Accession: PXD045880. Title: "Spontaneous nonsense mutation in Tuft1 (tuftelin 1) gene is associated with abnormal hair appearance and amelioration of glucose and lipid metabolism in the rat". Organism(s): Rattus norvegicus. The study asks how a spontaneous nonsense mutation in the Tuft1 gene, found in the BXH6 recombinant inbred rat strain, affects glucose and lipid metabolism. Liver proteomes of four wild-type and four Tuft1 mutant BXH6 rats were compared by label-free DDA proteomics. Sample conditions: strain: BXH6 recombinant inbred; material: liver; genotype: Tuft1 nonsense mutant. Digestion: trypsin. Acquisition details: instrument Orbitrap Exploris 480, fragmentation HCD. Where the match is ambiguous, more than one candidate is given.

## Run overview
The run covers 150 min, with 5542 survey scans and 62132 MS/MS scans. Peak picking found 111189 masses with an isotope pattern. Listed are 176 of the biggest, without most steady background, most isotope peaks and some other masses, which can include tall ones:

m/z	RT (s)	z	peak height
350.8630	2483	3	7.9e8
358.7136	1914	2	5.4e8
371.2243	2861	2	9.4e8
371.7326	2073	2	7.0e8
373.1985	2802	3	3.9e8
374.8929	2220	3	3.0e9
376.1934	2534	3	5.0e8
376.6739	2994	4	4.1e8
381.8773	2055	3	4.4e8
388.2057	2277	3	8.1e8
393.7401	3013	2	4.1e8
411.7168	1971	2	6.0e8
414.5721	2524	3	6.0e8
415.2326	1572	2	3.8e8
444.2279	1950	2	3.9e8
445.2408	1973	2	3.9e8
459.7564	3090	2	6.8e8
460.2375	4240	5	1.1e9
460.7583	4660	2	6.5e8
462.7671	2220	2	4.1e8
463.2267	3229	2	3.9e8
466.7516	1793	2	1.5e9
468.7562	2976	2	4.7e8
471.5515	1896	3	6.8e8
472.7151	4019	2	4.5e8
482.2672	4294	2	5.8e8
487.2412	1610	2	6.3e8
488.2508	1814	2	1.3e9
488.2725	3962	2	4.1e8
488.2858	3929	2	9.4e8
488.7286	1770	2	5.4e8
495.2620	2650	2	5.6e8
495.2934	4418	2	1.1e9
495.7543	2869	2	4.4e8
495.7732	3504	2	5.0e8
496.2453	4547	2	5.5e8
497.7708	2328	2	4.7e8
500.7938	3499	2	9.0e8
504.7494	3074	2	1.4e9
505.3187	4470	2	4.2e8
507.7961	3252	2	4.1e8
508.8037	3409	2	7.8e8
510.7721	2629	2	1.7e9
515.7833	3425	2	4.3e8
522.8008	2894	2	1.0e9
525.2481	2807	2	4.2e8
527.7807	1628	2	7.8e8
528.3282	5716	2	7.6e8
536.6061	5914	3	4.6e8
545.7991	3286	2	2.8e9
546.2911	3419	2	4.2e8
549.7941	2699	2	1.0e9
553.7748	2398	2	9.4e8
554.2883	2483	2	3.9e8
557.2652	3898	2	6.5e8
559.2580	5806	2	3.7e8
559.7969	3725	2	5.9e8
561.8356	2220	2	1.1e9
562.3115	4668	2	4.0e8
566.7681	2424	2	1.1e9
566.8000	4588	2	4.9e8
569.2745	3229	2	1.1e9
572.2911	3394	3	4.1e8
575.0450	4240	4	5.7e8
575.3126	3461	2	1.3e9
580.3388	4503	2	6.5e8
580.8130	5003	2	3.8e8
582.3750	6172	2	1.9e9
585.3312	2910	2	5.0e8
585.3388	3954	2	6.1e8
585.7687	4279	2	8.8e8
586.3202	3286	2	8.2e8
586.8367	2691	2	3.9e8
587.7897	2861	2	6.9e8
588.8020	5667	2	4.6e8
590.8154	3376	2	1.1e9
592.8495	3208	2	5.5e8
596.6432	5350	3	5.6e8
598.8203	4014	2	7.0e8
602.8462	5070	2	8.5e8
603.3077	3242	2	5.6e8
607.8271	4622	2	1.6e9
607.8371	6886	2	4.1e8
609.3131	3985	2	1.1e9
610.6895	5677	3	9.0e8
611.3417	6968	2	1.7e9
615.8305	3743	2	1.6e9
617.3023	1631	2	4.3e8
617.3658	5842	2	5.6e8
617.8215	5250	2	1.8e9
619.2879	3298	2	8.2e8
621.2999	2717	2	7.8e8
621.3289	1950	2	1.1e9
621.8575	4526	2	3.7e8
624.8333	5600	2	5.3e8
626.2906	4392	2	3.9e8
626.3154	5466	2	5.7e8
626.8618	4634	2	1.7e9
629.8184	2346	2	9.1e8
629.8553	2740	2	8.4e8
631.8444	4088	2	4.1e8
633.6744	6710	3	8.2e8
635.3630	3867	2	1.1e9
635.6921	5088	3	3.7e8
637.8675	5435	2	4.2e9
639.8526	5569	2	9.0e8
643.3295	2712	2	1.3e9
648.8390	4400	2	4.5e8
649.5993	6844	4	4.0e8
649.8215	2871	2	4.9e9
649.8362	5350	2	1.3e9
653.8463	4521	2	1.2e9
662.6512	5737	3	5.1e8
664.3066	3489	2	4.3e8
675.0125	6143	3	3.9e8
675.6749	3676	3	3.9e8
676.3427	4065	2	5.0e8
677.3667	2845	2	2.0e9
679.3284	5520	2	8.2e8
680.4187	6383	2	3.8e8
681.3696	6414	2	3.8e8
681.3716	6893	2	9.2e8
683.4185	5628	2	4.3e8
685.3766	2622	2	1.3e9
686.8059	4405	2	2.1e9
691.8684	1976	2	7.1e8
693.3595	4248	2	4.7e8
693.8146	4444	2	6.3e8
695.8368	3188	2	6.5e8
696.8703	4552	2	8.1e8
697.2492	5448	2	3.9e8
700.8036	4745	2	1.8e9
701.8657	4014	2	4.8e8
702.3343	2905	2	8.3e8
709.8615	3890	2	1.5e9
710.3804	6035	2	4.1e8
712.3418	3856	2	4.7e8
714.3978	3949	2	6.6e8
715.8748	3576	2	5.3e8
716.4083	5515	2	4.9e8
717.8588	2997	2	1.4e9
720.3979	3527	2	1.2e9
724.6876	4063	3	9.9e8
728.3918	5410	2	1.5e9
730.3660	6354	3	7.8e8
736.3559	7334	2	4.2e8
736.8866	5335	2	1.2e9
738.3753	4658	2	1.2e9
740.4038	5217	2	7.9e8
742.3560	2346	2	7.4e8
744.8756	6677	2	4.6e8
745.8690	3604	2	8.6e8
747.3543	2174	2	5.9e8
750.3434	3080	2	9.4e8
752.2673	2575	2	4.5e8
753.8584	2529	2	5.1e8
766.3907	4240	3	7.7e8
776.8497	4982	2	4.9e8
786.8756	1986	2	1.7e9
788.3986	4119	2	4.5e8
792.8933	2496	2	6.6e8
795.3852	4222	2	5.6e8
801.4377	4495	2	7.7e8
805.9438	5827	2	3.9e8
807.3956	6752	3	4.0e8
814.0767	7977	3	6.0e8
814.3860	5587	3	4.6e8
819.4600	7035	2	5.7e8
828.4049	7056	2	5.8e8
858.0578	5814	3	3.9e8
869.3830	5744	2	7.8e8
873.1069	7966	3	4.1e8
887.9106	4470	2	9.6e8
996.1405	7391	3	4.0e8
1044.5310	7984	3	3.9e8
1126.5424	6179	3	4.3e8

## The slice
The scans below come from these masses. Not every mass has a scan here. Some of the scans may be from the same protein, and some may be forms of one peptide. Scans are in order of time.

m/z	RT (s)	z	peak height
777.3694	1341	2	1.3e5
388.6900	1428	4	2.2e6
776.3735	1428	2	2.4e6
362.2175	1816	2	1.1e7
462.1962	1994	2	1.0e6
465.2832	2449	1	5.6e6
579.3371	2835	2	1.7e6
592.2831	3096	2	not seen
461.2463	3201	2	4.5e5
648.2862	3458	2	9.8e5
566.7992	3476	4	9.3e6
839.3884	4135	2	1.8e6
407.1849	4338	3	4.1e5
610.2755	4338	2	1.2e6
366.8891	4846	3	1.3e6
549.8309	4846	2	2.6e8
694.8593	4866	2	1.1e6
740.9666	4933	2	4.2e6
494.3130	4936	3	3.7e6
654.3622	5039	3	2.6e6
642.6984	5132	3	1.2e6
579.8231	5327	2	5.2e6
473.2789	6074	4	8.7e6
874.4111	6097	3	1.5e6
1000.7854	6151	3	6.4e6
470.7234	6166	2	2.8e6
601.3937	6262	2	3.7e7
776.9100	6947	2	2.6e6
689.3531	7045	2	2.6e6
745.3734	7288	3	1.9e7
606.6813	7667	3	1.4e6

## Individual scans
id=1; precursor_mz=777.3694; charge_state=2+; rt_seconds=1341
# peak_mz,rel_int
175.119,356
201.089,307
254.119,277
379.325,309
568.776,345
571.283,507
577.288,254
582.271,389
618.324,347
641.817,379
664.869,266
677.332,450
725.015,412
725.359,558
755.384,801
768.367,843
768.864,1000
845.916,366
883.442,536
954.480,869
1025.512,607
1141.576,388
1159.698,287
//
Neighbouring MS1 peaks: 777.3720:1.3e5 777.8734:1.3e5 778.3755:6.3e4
Matches:
  EAAEQAAQHNSELR	0.99
Explained peaks: y1 (175.12), y5 (618.32), y6 (755.38), y7 (883.44), y8 (954.48), y9 (1025.51), y10(2+) (577.29), y11(2+) (641.82), y12(2+) (677.33), b2 (201.09), y10-NH3(2+) (568.78), prec-H2O(2+) (768.37), prec-NH3(2+) (768.86)

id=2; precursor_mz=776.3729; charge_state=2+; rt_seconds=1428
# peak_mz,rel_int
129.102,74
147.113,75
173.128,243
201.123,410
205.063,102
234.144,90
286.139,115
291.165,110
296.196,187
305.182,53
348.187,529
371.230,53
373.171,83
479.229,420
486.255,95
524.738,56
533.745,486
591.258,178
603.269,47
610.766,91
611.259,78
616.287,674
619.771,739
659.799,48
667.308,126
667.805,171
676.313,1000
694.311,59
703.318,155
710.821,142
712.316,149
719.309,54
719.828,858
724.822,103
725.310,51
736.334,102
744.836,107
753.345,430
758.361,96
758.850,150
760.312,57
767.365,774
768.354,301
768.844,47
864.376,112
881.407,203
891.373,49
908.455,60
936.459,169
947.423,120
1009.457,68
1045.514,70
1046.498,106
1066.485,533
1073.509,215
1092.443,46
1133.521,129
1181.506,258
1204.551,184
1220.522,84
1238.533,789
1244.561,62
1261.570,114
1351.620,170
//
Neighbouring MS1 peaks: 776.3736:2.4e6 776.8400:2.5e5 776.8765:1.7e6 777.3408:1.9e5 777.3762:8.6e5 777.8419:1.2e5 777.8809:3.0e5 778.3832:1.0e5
Matches:
  LSIGDGQQHHMGGSK	0.99
Explained peaks: y1 (147.11), y2 (234.14), y3 (291.17), y4 (348.19), y5 (479.23), y6 (616.29), y7 (753.35), y8 (881.41), y9 (1009.46), y10 (1066.49), y10(2+) (533.75), y11 (1181.51), y11(2+) (591.26), y12 (1238.53), y12(2+) (619.77), y13 (1351.62), y13(2+) (676.31), y14(2+) (719.83), b2 (201.12), b4 (371.23), b5 (486.26), b9 (936.46), b10 (1073.51), b11 (1204.55), b12 (1261.57), b13(2+) (659.80), b14(2+) (703.32), y1-H2O (129.10), y8-NH3 (864.38), y10-H2O(2+) (524.74), y12-H2O (1220.52), y12-H2O(2+) (610.77), y12-NH3(2+) (611.26), y13-H2O(2+) (667.31), y13-NH3(2+) (667.81), y14-H2O(2+) (710.82), b3-H2O (296.20), b12-NH3 (1244.56), b14-H2O(2+) (694.31), a2 (173.13), a9 (908.46), a10 (1045.51), prec-H2O(2+) (767.37), IGD internal (286.14), SIGD internal (373.17)

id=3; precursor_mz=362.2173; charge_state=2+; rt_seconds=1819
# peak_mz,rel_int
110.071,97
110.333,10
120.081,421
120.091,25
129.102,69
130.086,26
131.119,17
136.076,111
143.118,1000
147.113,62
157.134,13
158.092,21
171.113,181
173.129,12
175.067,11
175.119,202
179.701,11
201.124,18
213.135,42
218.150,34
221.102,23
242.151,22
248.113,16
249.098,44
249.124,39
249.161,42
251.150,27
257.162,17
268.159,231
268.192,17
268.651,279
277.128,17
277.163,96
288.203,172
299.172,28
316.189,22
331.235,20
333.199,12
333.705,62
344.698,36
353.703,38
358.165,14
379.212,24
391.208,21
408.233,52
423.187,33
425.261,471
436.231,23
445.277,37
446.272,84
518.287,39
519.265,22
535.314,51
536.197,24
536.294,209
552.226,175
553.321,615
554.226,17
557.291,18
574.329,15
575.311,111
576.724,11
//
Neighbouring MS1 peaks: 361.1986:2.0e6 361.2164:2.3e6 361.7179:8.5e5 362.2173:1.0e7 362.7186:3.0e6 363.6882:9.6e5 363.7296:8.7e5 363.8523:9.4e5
Matches:
  LGAGHLR	0.80
  GLAGHLR	0.05
The peaks leave doubt about the order of one residue pair.
Explained peaks (top candidate): y1 (175.12), y2 (288.20), y3 (425.26), y5 (553.32), y5(2+) (277.16), b2 (171.11), b3 (242.15), b4 (299.17), b5 (436.23), y1-NH3 (158.09), y3-NH3 (408.23), y5-NH3 (536.29), y5-NH3(2+) (268.65), a2 (143.12), prec-NH3(2+) (353.70), HL internal (251.15), AGHL internal (379.21), imm(H) (110.07)

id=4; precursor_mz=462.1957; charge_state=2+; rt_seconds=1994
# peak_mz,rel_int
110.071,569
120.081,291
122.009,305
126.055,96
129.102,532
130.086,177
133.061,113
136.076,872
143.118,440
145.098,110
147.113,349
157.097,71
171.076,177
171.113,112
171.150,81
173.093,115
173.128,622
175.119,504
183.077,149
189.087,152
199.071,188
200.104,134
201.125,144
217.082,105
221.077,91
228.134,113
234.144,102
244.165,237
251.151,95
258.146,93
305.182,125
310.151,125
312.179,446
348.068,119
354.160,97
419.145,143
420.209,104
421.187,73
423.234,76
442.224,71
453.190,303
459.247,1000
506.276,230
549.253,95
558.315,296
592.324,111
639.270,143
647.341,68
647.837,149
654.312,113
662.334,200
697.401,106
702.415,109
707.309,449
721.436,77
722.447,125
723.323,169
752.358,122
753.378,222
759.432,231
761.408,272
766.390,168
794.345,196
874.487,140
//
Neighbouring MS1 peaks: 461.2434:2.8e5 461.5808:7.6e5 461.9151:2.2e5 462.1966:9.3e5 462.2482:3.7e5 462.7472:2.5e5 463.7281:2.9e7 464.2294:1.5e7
Matches:
  ESC[Methylthio]VFHR	0.99
Explained peaks: y1 (175.12), y2 (312.18), y3 (459.25), y4 (558.32), y5 (707.31), y5(2+) (354.16), y6 (794.35), b2 (217.08), y3-NH3 (442.22), b2-H2O (199.07), b3-H2O (348.07), a2 (189.09), prec-H2O(2+) (453.19), imm(H) (110.07), imm(F) (120.08)

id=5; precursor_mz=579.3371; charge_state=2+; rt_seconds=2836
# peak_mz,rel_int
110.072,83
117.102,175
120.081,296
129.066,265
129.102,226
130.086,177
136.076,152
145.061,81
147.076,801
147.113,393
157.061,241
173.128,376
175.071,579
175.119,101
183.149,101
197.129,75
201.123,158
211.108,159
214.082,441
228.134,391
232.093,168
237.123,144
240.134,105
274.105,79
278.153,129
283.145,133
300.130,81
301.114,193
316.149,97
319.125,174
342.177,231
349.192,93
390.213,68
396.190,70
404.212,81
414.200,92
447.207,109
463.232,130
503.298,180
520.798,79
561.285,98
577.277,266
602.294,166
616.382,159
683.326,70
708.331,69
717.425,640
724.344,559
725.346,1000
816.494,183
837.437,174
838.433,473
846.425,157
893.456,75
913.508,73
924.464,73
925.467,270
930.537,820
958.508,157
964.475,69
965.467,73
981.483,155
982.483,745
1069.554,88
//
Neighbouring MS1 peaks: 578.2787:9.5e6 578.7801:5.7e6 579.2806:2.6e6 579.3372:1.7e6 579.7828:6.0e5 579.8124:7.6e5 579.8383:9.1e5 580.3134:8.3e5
Matches:
  VQNVTISQLR	0.99
Explained peaks: y1 (175.12), y4 (503.30), y5 (616.38), y6 (717.43), y7 (816.49), y8 (930.54), b2 (228.13), b3 (342.18), y8-NH3 (913.51), y9-H2O(2+) (520.80), b2-NH3 (211.11)

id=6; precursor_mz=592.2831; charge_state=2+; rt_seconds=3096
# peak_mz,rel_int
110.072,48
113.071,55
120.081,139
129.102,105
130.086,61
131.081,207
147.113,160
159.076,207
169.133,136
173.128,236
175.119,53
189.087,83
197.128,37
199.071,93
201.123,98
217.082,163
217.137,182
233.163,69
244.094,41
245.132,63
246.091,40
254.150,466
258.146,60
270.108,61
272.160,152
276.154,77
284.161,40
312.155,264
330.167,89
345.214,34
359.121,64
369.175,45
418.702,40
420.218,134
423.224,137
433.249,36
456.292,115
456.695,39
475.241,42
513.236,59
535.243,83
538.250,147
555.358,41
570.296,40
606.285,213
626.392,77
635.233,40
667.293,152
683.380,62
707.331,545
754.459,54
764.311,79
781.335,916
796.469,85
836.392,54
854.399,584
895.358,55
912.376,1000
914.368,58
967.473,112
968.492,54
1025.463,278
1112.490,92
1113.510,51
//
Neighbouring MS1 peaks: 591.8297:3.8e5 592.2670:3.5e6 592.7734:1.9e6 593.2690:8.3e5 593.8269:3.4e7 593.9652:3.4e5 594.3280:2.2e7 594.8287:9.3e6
Matches:
  DTLFTADSGTR	0.99
Explained peaks: y1 (175.12), y4 (420.22), y5 (535.24), y6 (606.29), y7 (707.33), y8 (854.40), y9 (967.47), b2 (217.08), b3 (330.17), y8-H2O (836.39), y8-H2O(2+) (418.70), y9-H2O(2+) (475.24), b2-H2O (199.07), b3-H2O (312.16), a2 (189.09), imm(F) (120.08)
Likely interfering peptide: ASLMNEDFEK (2+), giving y1 (147.11), b2 (159.08), b3 (272.16), y2 (276.15), y3 (423.22), y4 (538.25), y5 (667.29), y6 (781.34), y7 (912.38), y8 (1025.46), y9 (1112.49)

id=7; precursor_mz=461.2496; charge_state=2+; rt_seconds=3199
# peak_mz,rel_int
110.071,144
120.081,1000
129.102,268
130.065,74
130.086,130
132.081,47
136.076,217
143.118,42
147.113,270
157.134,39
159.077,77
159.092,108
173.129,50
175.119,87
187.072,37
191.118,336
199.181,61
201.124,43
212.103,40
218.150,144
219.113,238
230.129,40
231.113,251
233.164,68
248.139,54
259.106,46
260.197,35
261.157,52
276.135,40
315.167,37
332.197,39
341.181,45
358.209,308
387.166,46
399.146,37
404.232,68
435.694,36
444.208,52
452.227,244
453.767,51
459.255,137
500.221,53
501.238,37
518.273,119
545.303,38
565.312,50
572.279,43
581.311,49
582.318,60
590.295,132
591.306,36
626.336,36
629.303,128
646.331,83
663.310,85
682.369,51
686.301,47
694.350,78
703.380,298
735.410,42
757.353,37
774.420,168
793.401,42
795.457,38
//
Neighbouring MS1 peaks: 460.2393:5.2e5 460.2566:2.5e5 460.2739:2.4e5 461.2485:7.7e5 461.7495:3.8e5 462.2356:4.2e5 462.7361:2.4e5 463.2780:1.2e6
Matches:
  FALMTPNK	0.99
Explained peaks: y1 (147.11), y2 (261.16), y3 (358.21), y4 (459.26), y4(2+) (230.13), y5 (590.30), y6 (703.38), y7 (774.42), b2 (219.11), b3 (332.20), y1-H2O (129.10), y1-NH3 (130.09), y3-NH3 (341.18), y5-H2O (572.28), a2 (191.12), PN internal (212.10), imm(F) (120.08)

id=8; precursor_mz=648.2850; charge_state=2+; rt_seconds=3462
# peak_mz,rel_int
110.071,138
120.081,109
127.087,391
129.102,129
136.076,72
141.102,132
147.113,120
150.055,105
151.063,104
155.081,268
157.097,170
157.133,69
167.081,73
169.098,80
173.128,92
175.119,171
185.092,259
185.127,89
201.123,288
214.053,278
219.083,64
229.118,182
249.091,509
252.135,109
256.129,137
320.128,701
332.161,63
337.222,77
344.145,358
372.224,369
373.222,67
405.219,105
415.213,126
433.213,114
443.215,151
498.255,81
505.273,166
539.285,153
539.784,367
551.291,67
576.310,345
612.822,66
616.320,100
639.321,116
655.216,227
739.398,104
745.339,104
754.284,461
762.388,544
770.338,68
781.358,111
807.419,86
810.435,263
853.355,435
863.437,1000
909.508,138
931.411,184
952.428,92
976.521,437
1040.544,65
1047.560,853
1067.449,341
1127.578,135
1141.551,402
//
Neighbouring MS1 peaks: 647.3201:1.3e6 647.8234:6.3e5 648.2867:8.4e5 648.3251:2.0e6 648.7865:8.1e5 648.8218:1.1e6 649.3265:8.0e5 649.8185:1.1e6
Matches:
  VEDVVVSDEC[Methylthio]R	0.99
Explained peaks: y1 (175.12), y5 (655.22), y6 (754.28), y7 (853.36), y8 (952.43), y9 (1067.45), b2 (229.12), b3 (344.15), b4 (443.22), a2 (201.12)
Likely interfering peptide: TM[Oxidation]ALTWASSGVR (2+), giving b2 (249.09), b3 (320.13), b4 (433.21), y5 (505.27), y6 (576.31), y7 (762.39), y8 (863.44), y9 (976.52), y10 (1047.56)

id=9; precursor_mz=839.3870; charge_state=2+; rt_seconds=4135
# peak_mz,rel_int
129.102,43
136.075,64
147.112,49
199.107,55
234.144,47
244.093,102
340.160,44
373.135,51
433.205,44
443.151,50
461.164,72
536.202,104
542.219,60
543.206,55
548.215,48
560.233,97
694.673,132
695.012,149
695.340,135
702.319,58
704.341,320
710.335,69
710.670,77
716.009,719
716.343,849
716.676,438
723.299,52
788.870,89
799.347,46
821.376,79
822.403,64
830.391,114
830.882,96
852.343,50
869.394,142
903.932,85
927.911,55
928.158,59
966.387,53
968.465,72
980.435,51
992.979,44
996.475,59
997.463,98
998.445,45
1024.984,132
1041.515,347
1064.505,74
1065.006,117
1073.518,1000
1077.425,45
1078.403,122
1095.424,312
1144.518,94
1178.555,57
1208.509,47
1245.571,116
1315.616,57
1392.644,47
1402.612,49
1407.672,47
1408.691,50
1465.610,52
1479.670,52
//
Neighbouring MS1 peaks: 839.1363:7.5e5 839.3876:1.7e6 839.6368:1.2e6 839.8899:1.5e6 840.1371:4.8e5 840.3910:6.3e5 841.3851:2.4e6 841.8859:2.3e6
Matches:
  TPSFTFQGSSNTEFK	0.90
Explained peaks: y1 (147.11), y8 (869.39), y9 (997.46), y10 (1144.52), y11 (1245.57), y12 (1392.64), y13 (1479.67), y14(2+) (788.87), b2 (199.11), b4 (433.21), y1-H2O (129.10), y9-NH3 (980.44), prec-H2O(2+) (830.39), prec-NH3(2+) (830.88)

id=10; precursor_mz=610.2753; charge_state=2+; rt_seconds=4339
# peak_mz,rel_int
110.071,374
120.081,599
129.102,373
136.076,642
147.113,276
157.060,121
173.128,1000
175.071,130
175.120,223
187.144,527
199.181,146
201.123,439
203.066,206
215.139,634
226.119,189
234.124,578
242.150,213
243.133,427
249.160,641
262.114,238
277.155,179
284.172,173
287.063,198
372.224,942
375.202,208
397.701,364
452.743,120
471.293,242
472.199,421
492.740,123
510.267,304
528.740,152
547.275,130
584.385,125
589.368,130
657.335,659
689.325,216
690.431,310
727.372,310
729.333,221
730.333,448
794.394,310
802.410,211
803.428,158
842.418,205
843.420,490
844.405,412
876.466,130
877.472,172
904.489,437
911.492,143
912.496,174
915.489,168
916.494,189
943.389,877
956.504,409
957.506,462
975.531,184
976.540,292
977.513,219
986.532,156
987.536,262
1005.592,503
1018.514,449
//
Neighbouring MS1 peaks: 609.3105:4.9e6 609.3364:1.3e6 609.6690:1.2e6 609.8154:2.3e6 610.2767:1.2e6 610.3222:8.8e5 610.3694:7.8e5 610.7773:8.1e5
Matches:
  YIC[Methylthio]HFSFTR	0.99
Explained peaks: y1 (175.12), y4 (510.27), y5 (657.34), y6 (794.39), y6(2+) (397.70), y7 (943.39), y7(2+) (472.20), y8(2+) (528.74), b2 (277.16), a2 (249.16), imm(H) (110.07), imm(F) (120.08), imm(Y) (136.08)

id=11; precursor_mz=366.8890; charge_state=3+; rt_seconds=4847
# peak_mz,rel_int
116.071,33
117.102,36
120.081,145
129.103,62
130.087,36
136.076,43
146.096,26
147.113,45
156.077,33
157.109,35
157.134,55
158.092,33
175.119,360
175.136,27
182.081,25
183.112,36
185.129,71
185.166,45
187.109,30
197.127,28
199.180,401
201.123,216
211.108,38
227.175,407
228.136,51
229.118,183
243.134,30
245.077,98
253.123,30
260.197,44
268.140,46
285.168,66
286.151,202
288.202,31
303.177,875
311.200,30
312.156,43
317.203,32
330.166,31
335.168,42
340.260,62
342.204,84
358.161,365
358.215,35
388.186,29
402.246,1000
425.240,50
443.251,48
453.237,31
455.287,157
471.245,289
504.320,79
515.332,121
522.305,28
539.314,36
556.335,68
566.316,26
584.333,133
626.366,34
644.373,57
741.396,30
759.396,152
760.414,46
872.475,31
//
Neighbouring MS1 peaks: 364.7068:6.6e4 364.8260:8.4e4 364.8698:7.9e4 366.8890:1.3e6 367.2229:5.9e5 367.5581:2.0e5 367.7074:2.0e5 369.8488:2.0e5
Matches:
  IILDELVQR	0.99
Explained peaks: y1 (175.12), y2 (303.18), y3 (402.25), y4 (515.33), y5 (644.37), y6 (759.40), y7 (872.48), b2 (227.18), b3 (340.26), b4 (455.29), b5 (584.33), y1-H2O (157.11), y1-NH3 (158.09), y2-H2O (285.17), y2-NH3 (286.15), y5-H2O (626.37), y6-H2O (741.40), b5-H2O (566.32), a2 (199.18), a5 (556.34), LD-CO internal (201.12), VQ internal (228.14), LD internal (229.12), EL internal (243.13), DE internal (245.08), ILD internal (342.20), LDE internal (358.16), ILDE internal (471.25)

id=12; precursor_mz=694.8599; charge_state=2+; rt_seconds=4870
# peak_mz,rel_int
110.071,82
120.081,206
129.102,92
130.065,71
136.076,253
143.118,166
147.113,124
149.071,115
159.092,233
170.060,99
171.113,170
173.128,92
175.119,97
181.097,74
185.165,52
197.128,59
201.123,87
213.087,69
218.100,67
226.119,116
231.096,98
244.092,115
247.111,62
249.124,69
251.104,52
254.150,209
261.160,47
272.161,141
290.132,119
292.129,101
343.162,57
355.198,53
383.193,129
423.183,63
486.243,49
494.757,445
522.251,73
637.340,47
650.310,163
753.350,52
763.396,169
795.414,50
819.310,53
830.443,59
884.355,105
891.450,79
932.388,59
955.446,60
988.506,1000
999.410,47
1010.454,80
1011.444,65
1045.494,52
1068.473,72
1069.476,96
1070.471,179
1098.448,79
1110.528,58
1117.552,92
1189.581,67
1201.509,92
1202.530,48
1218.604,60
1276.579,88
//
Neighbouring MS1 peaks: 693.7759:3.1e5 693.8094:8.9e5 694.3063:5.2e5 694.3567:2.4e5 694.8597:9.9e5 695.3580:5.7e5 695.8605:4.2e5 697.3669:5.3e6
Matches:
  GLTEPQIQVVC[Methylthio]R	0.99
Explained peaks: y1 (175.12), y3 (423.18), y4 (522.25), y5 (650.31), y6 (763.40), y7 (891.45), y8 (988.51), y8(2+) (494.76), y9 (1117.55), y10 (1218.60), b2 (171.11), b3 (272.16), y8-NH3(2+) (486.24), b3-H2O (254.15), b4-H2O (383.19), a2 (143.12), TE-H2O internal (213.09), PQ internal (226.12), TE internal (231.10)

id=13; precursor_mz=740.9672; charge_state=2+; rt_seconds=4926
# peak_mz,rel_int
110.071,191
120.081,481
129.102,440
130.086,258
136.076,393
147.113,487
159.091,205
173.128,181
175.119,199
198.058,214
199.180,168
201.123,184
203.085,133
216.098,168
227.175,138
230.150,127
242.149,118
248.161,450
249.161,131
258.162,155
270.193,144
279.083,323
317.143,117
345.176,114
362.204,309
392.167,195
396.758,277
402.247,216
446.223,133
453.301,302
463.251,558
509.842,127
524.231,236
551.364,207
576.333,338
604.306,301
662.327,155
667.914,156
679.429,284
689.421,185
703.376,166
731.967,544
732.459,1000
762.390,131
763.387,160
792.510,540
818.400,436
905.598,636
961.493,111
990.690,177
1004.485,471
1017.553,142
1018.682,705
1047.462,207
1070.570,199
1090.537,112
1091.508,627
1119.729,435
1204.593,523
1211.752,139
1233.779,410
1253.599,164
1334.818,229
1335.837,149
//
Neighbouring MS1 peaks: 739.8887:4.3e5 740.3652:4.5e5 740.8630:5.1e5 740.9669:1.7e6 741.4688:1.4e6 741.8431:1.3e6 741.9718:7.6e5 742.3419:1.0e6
Matches:
  RLPALQILLTNTK	0.99
Explained peaks: y1 (147.11), y2 (248.16), y3 (362.20), y4 (463.25), y5 (576.33), y6 (689.42), b2 (270.19), b5 (551.36), b6 (679.43), b7 (792.51), b7(2+) (396.76), b8 (905.60), b8(2+) (453.30), b9 (1018.68), b9(2+) (509.84), b10 (1119.73), b11 (1233.78), b12 (1334.82), b12(2+) (667.91), y1-H2O (129.10), y1-NH3 (130.09), y2-H2O (230.15), y3-NH3 (345.18), y4-NH3 (446.22), a9 (990.69), prec-H2O(2+) (731.97), prec-NH3(2+) (732.46), IL-CO internal (199.18), TN internal (216.10), IL internal (227.18), LQ internal (242.15), TNT internal (317.14)

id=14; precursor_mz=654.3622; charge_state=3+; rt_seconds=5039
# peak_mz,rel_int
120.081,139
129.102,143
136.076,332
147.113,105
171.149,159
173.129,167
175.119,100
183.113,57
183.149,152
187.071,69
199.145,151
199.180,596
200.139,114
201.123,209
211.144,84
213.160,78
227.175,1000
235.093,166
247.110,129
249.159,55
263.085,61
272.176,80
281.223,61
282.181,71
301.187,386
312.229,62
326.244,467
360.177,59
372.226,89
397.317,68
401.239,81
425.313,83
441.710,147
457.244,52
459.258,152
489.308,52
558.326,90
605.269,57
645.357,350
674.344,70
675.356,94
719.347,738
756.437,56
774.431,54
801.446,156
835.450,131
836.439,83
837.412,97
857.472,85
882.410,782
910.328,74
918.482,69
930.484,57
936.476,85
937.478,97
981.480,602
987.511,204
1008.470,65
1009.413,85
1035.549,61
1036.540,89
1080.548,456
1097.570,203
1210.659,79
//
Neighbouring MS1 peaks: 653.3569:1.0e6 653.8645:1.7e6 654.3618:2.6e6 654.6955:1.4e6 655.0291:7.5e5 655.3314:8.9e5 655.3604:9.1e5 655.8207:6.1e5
Matches:
  VTVTPIYTVGEGVSVSAPGK	0.99
Explained peaks: y1 (147.11), y3 (301.19), y4 (372.23), y5 (459.26), y6 (558.33), y7 (645.36), y9 (801.45), y10 (930.48), y11 (987.51), b2 (201.12), b4 (401.24), y1-H2O (129.10), b2-H2O (183.11), b3-H2O (282.18), b8-H2O (857.47), a2 (173.13), imm(Y) (136.08)

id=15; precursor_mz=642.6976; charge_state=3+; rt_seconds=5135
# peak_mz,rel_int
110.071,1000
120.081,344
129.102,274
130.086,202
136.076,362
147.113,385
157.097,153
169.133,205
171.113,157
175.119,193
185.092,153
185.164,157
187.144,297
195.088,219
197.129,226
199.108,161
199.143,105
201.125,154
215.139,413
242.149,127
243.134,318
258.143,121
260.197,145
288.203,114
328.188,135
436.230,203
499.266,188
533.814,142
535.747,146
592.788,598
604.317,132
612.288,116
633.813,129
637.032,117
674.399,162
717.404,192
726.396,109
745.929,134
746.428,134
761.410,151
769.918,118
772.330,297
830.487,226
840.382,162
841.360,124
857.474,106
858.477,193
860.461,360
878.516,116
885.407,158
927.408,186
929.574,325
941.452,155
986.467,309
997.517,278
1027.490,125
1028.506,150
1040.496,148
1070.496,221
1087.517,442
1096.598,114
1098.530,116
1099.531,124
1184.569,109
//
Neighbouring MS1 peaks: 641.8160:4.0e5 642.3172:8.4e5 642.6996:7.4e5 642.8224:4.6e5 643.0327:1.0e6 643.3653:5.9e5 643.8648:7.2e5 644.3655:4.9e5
Matches:
  HGLQPALLVHWAQSLQK	0.99
Explained peaks: y1 (147.11), y7 (860.46), y8 (997.52), y8(2+) (499.27), y9 (1096.60), y13(2+) (745.93), b2 (195.09), b4 (436.23), b6 (604.32), b7 (717.40), b8 (830.49), b9 (929.57), b10(2+) (533.81), b13(2+) (726.40), b14(2+) (769.92), y1-H2O (129.10), y1-NH3 (130.09), y2-NH3 (258.14), b14-NH3(2+) (761.41), prec-NH3(3+) (637.03), imm(H) (110.07), y13(2+) 13C (746.43)

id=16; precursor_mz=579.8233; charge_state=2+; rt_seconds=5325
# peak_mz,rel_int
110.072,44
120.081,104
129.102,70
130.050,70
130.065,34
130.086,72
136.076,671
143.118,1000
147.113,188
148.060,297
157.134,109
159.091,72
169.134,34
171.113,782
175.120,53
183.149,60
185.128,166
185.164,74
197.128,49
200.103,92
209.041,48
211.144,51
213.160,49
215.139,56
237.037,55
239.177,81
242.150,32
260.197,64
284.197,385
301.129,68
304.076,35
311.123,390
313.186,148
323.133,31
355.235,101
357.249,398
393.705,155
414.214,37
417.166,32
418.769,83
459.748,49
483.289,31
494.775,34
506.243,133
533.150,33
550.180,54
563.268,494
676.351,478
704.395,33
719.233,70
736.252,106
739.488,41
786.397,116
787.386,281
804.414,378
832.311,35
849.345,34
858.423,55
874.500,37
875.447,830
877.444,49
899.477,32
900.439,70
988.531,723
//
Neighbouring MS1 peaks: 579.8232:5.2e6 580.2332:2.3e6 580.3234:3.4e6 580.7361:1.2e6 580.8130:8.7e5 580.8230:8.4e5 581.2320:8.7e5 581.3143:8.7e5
Matches:
  AVLAQLGC[Methylthio]PIK	0.99
Explained peaks: y1 (147.11), y2 (260.20), y3 (357.25), y4 (506.24), y5 (563.27), y6 (676.35), y7 (804.41), y8 (875.45), y9 (988.53), b2 (171.11), b3 (284.20), b4 (355.24), b5 (483.29), y1-H2O (129.10), y1-NH3 (130.09), y7-NH3 (787.39), y8-NH3 (858.42), a2 (143.12), LA-CO internal (157.13), PI-CO internal (183.15), LA internal (185.13), VL-CO internal (185.16), AQ internal (200.10), PI internal (211.14), VL internal (213.16), QL internal (242.15), GC[Methylthio]P internal (304.08), LAQ internal (313.19), LGC[Methylthio]P internal (417.17)

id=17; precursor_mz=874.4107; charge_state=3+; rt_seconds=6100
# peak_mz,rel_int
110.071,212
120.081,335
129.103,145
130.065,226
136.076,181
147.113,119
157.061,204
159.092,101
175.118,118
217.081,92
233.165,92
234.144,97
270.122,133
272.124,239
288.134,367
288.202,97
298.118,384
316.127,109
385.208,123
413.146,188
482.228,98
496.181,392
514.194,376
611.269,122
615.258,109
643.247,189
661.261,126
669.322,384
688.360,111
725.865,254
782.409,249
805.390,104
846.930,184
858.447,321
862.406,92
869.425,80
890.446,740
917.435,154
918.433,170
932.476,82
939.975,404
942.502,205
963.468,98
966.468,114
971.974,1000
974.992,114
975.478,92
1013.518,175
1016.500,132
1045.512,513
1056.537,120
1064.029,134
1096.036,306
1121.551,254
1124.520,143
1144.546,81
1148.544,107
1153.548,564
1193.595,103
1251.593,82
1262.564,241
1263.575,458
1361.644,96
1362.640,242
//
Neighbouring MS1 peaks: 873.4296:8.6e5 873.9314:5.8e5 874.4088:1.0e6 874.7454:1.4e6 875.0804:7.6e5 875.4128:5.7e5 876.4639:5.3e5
Matches:
  EWDTFYSEILGRPTTVDETM[Oxidation]SK	0.99
Explained peaks: y1 (147.11), y2 (234.14), y4 (482.23), y5 (611.27), y10 (1124.52), y12(2+) (669.32), y13(2+) (725.87), y14(2+) (782.41), y15(2+) (846.93), y16(2+) (890.45), y17(2+) (971.97), y18(2+) (1045.51), y19(2+) (1096.04), y20(2+) (1153.55), b2 (316.13), y1-H2O (129.10), y16-CH4SO(2+) (858.45), y17-CH4SO(2+) (939.98), y17-NH3(2+) (963.47), y18-CH4SO(2+) (1013.52), y19-CH4SO(2+) (1064.03), y20-CH4SO(2+) (1121.55), y20-H2O(2+) (1144.55), b2-H2O (298.12), b3-H2O (413.15), b4-H2O (514.19), b5-H2O (661.26), a2 (288.13), DT internal (217.08), imm(F) (120.08), imm(Y) (136.08), imm(W) (159.09)

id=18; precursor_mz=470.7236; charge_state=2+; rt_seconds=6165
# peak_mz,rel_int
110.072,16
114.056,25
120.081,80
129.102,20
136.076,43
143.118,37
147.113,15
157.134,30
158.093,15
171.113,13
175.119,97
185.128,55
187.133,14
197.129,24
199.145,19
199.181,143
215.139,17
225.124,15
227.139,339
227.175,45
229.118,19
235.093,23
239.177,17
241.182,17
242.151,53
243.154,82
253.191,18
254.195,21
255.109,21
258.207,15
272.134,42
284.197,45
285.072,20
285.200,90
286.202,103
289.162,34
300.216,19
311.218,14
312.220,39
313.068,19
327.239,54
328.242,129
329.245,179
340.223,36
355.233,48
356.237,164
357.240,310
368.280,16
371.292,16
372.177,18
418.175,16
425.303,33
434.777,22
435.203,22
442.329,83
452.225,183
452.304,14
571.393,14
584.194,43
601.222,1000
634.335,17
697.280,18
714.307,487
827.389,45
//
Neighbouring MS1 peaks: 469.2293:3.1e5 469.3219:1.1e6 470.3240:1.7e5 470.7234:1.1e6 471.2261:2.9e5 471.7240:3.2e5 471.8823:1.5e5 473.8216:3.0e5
Matches:
  [Acetyl]-ALLC[Methylthio]YNR	0.99
Explained peaks: y1 (175.12), y2 (289.16), y3 (452.23), y4 (601.22), y5 (714.31), y6 (827.39), b1 (114.06), b2 (227.14), b3 (340.22), y1-NH3 (158.09), y2-NH3 (272.13), y3-NH3 (435.20), y4-NH3 (584.19), y5-NH3 (697.28), a2 (199.15), LL-CO internal (199.18), LL internal (227.18), C[Methylthio]Y-CO internal (285.07), C[Methylthio]Y internal (313.07), imm(Y) (136.08)

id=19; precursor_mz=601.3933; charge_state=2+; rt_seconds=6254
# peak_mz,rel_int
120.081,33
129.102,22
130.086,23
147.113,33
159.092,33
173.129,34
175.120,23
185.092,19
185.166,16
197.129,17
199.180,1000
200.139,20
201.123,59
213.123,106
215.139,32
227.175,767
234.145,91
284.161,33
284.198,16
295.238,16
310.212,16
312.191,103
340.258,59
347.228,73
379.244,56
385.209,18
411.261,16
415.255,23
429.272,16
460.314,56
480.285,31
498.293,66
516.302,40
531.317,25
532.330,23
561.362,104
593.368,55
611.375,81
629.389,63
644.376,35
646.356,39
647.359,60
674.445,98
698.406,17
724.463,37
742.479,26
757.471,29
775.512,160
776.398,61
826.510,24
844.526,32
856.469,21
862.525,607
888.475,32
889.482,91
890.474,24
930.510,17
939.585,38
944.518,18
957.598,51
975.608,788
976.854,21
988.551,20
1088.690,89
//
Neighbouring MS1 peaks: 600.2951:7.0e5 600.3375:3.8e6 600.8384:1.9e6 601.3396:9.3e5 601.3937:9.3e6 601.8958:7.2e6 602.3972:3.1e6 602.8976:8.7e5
Matches:
  LLLSTLTLLSK	0.99
Explained peaks: y1 (147.11), y2 (234.15), y3 (347.23), y4 (460.31), y5 (561.36), y6 (674.45), y8 (862.53), y9 (975.61), y10 (1088.69), b2 (227.18), b3 (340.26), y1-H2O (129.10), y1-NH3 (130.09), y7-H2O(2+) (379.24), y9-H2O (957.60), b7-H2O (724.46), a2 (199.18), LS-CO internal (173.13), TL-H2O internal (197.13), LS internal (201.12), TL internal (215.14), LLST internal (415.26), TLTL internal (429.27)

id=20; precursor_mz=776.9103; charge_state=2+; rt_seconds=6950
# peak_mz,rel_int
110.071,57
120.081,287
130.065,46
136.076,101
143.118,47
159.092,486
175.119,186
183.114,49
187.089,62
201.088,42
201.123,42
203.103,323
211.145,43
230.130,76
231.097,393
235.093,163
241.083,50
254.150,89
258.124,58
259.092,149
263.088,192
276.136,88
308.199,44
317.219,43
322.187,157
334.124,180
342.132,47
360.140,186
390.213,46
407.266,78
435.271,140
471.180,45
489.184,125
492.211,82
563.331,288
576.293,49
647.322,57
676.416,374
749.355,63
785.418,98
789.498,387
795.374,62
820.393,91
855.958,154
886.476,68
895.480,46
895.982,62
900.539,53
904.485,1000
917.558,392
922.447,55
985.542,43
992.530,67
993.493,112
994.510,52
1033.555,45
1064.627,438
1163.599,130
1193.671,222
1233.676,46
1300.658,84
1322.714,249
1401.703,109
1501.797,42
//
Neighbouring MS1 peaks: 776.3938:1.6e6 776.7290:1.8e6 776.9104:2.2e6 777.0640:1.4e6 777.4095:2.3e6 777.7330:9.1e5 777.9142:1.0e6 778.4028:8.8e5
Matches:
  TEEEFQLLQIFR	0.99
Explained peaks: y1 (175.12), y2 (322.19), y3 (435.27), y4 (563.33), y5 (676.42), y6 (789.50), y7 (917.56), y8 (1064.63), y9 (1193.67), y10 (1322.71), b2 (231.10), b3 (360.14), b4 (489.18), y7-NH3 (900.54), b3-H2O (342.13), a2 (203.10), EE-H2O internal (241.08), EE internal (259.09), FQ internal (276.14), imm(F) (120.08)

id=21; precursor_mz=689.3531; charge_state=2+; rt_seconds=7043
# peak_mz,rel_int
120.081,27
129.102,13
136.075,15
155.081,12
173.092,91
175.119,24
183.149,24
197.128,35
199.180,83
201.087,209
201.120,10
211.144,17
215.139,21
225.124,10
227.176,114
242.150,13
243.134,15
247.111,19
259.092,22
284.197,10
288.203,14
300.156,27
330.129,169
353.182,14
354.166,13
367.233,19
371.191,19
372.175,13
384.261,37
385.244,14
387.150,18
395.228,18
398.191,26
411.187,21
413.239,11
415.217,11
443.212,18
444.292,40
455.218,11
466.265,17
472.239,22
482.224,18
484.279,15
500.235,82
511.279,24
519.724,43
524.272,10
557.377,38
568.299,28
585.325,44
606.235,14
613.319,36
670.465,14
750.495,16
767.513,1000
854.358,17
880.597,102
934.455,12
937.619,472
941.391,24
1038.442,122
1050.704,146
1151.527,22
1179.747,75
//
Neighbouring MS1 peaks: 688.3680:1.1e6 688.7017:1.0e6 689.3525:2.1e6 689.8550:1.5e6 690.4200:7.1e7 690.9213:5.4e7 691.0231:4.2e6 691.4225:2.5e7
Matches:
  LLLPSTFFC[Methylthio]YK	0.90
Explained peaks: y4 (606.24), y6 (854.36), y7 (941.39), y8 (1038.44), y8(2+) (519.72), y9 (1151.53), b2 (227.18), y1-H2O (129.10), a2 (199.18), imm(F) (120.08), imm(Y) (136.08)

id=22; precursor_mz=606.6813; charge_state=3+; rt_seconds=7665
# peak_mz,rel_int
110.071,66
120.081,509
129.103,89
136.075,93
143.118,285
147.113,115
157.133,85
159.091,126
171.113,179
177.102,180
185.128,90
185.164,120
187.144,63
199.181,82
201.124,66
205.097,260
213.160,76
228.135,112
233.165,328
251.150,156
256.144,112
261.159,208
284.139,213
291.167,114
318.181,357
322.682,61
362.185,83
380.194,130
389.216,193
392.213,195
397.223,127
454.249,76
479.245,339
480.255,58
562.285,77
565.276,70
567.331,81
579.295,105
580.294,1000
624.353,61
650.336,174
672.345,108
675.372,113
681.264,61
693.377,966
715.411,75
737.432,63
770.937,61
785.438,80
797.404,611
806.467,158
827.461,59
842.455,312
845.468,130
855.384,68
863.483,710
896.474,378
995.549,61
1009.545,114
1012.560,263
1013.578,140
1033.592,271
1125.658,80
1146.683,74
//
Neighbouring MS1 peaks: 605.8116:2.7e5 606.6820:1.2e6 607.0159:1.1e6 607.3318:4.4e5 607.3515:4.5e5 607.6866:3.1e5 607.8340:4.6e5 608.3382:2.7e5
Matches:
  FLQPWLGLGLLTSTGSK	0.99
Explained peaks: y1 (147.11), y3 (291.17), y4 (392.21), y5 (479.25), y6 (580.29), y7 (693.38), y8 (806.47), y9 (863.48), y11 (1033.59), y12 (1146.68), y14(2+) (715.41), b2 (261.16), b3 (389.22), b5 (672.35), b6 (785.44), b7 (842.46), b9 (1012.56), b10 (1125.66), y1-H2O (129.10), y6-H2O (562.29), y7-H2O (675.37), y9-H2O (845.47), y16-NH3(2+) (827.46), a2 (233.17), LG-CO internal (143.12), LG internal (171.11), GLG internal (228.14), PW-CO internal (256.14), PW internal (284.14), PWL internal (397.22), PWLGL internal (567.33), PWLGLG internal (624.35), imm(F) (120.08), imm(W) (159.09)
Likely interfering peptide: GFLVFAGC[Methylthio]LLK (2+), giving b2 (205.10), b3 (318.18), y5 (579.30), y6 (650.34), y7 (797.40), y8 (896.47)

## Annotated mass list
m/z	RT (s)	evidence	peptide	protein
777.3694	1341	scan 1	EAAEQAAQHNSELR	Gcc2
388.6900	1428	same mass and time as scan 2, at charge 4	LSIGDGQQHHMGGSK	Fgg
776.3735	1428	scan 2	LSIGDGQQHHMGGSK	Fgg
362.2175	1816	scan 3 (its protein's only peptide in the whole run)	LGAGHLR (uncertain)	P2ry12, if the peptide is right (rests on one peptide)
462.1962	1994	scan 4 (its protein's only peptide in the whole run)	ESC[Methylthio]VFHR	Ctdspl (rests on one peptide)
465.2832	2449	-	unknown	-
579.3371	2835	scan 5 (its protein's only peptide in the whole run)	VQNVTISQLR	Engase (rests on one peptide)
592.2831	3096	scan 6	DTLFTADSGTR	Col14a1
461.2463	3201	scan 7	FALMTPNK	Ranbp2
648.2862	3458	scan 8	VEDVVVSDEC[Methylthio]R	Gnpnat1
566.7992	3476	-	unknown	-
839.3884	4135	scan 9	TPSFTFQGSSNTEFK	Ranbp2
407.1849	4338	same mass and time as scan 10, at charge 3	YIC[Methylthio]HFSFTR	Ugt1a5
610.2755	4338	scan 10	YIC[Methylthio]HFSFTR	Ugt1a5
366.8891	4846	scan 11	IILDELVQR	Ugt2b (or a close relative)
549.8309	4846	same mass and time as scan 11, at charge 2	IILDELVQR	Ugt2b (or a close relative)
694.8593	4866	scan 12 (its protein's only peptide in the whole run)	GLTEPQIQVVC[Methylthio]R	Stk10 (rests on one peptide)
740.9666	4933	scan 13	RLPALQILLTNTK	Mvk
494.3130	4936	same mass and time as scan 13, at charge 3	RLPALQILLTNTK	Mvk
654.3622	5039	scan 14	VTVTPIYTVGEGVSVSAPGK	Col14a1
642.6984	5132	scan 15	HGLQPALLVHWAQSLQK	Ranbp2
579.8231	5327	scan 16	AVLAQLGC[Methylthio]PIK	Nlrx1
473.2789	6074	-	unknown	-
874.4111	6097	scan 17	EWDTFYSEILGRPTTVDETM[Oxidation]SK	Ugt2b
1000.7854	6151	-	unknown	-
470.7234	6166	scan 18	[Acetyl]-ALLC[Methylthio]YNR	Chordc1
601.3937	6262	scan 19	LLLSTLTLLSK	Gnpnat1
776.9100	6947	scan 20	TEEEFQLLQIFR	Nlrx1
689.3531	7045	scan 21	LLLPSTFFC[Methylthio]YK	Ranbp2
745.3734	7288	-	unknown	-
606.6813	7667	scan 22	FLQPWLGLGLLTSTGSK	Cyp4v2

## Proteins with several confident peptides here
- Scans 6 and 14: 2 peptides of Collagen alpha-1(XIV) chain (Col14a1, A6HRH1). These scans cover residues 804-823 and 1119-1129 of its 1794 residues.
- Scans 7, 9, 15 and 21: 4 peptides of E3 SUMO-protein ligase RanBP2 (Ranbp2, A0A8I5YC36). These scans cover residues 568-584, 1403-1410, 1743-1757 and 2549-2559 of its 3114 residues.
- Scans 8 and 19: 2 peptides of Glucosamine 6-phosphate N-acetyltransferase (Gnpnat1, A6KDZ8). These scans cover residues 119-129 and 136-146 of its 184 residues.
- Scans 11 and 17: 2 peptides of UDP-glucuronosyltransferase 2B2 (Ugt2b, P08541). These scans cover residues 41-49 and 232-253 of its 530 residues. 1 of the peptides could also come from a close relative.
- Scans 16 and 20: 2 peptides of NLR family member X1 (Nlrx1, Q5FVQ8). These scans cover residues 457-468 and 635-645 of its 973 residues.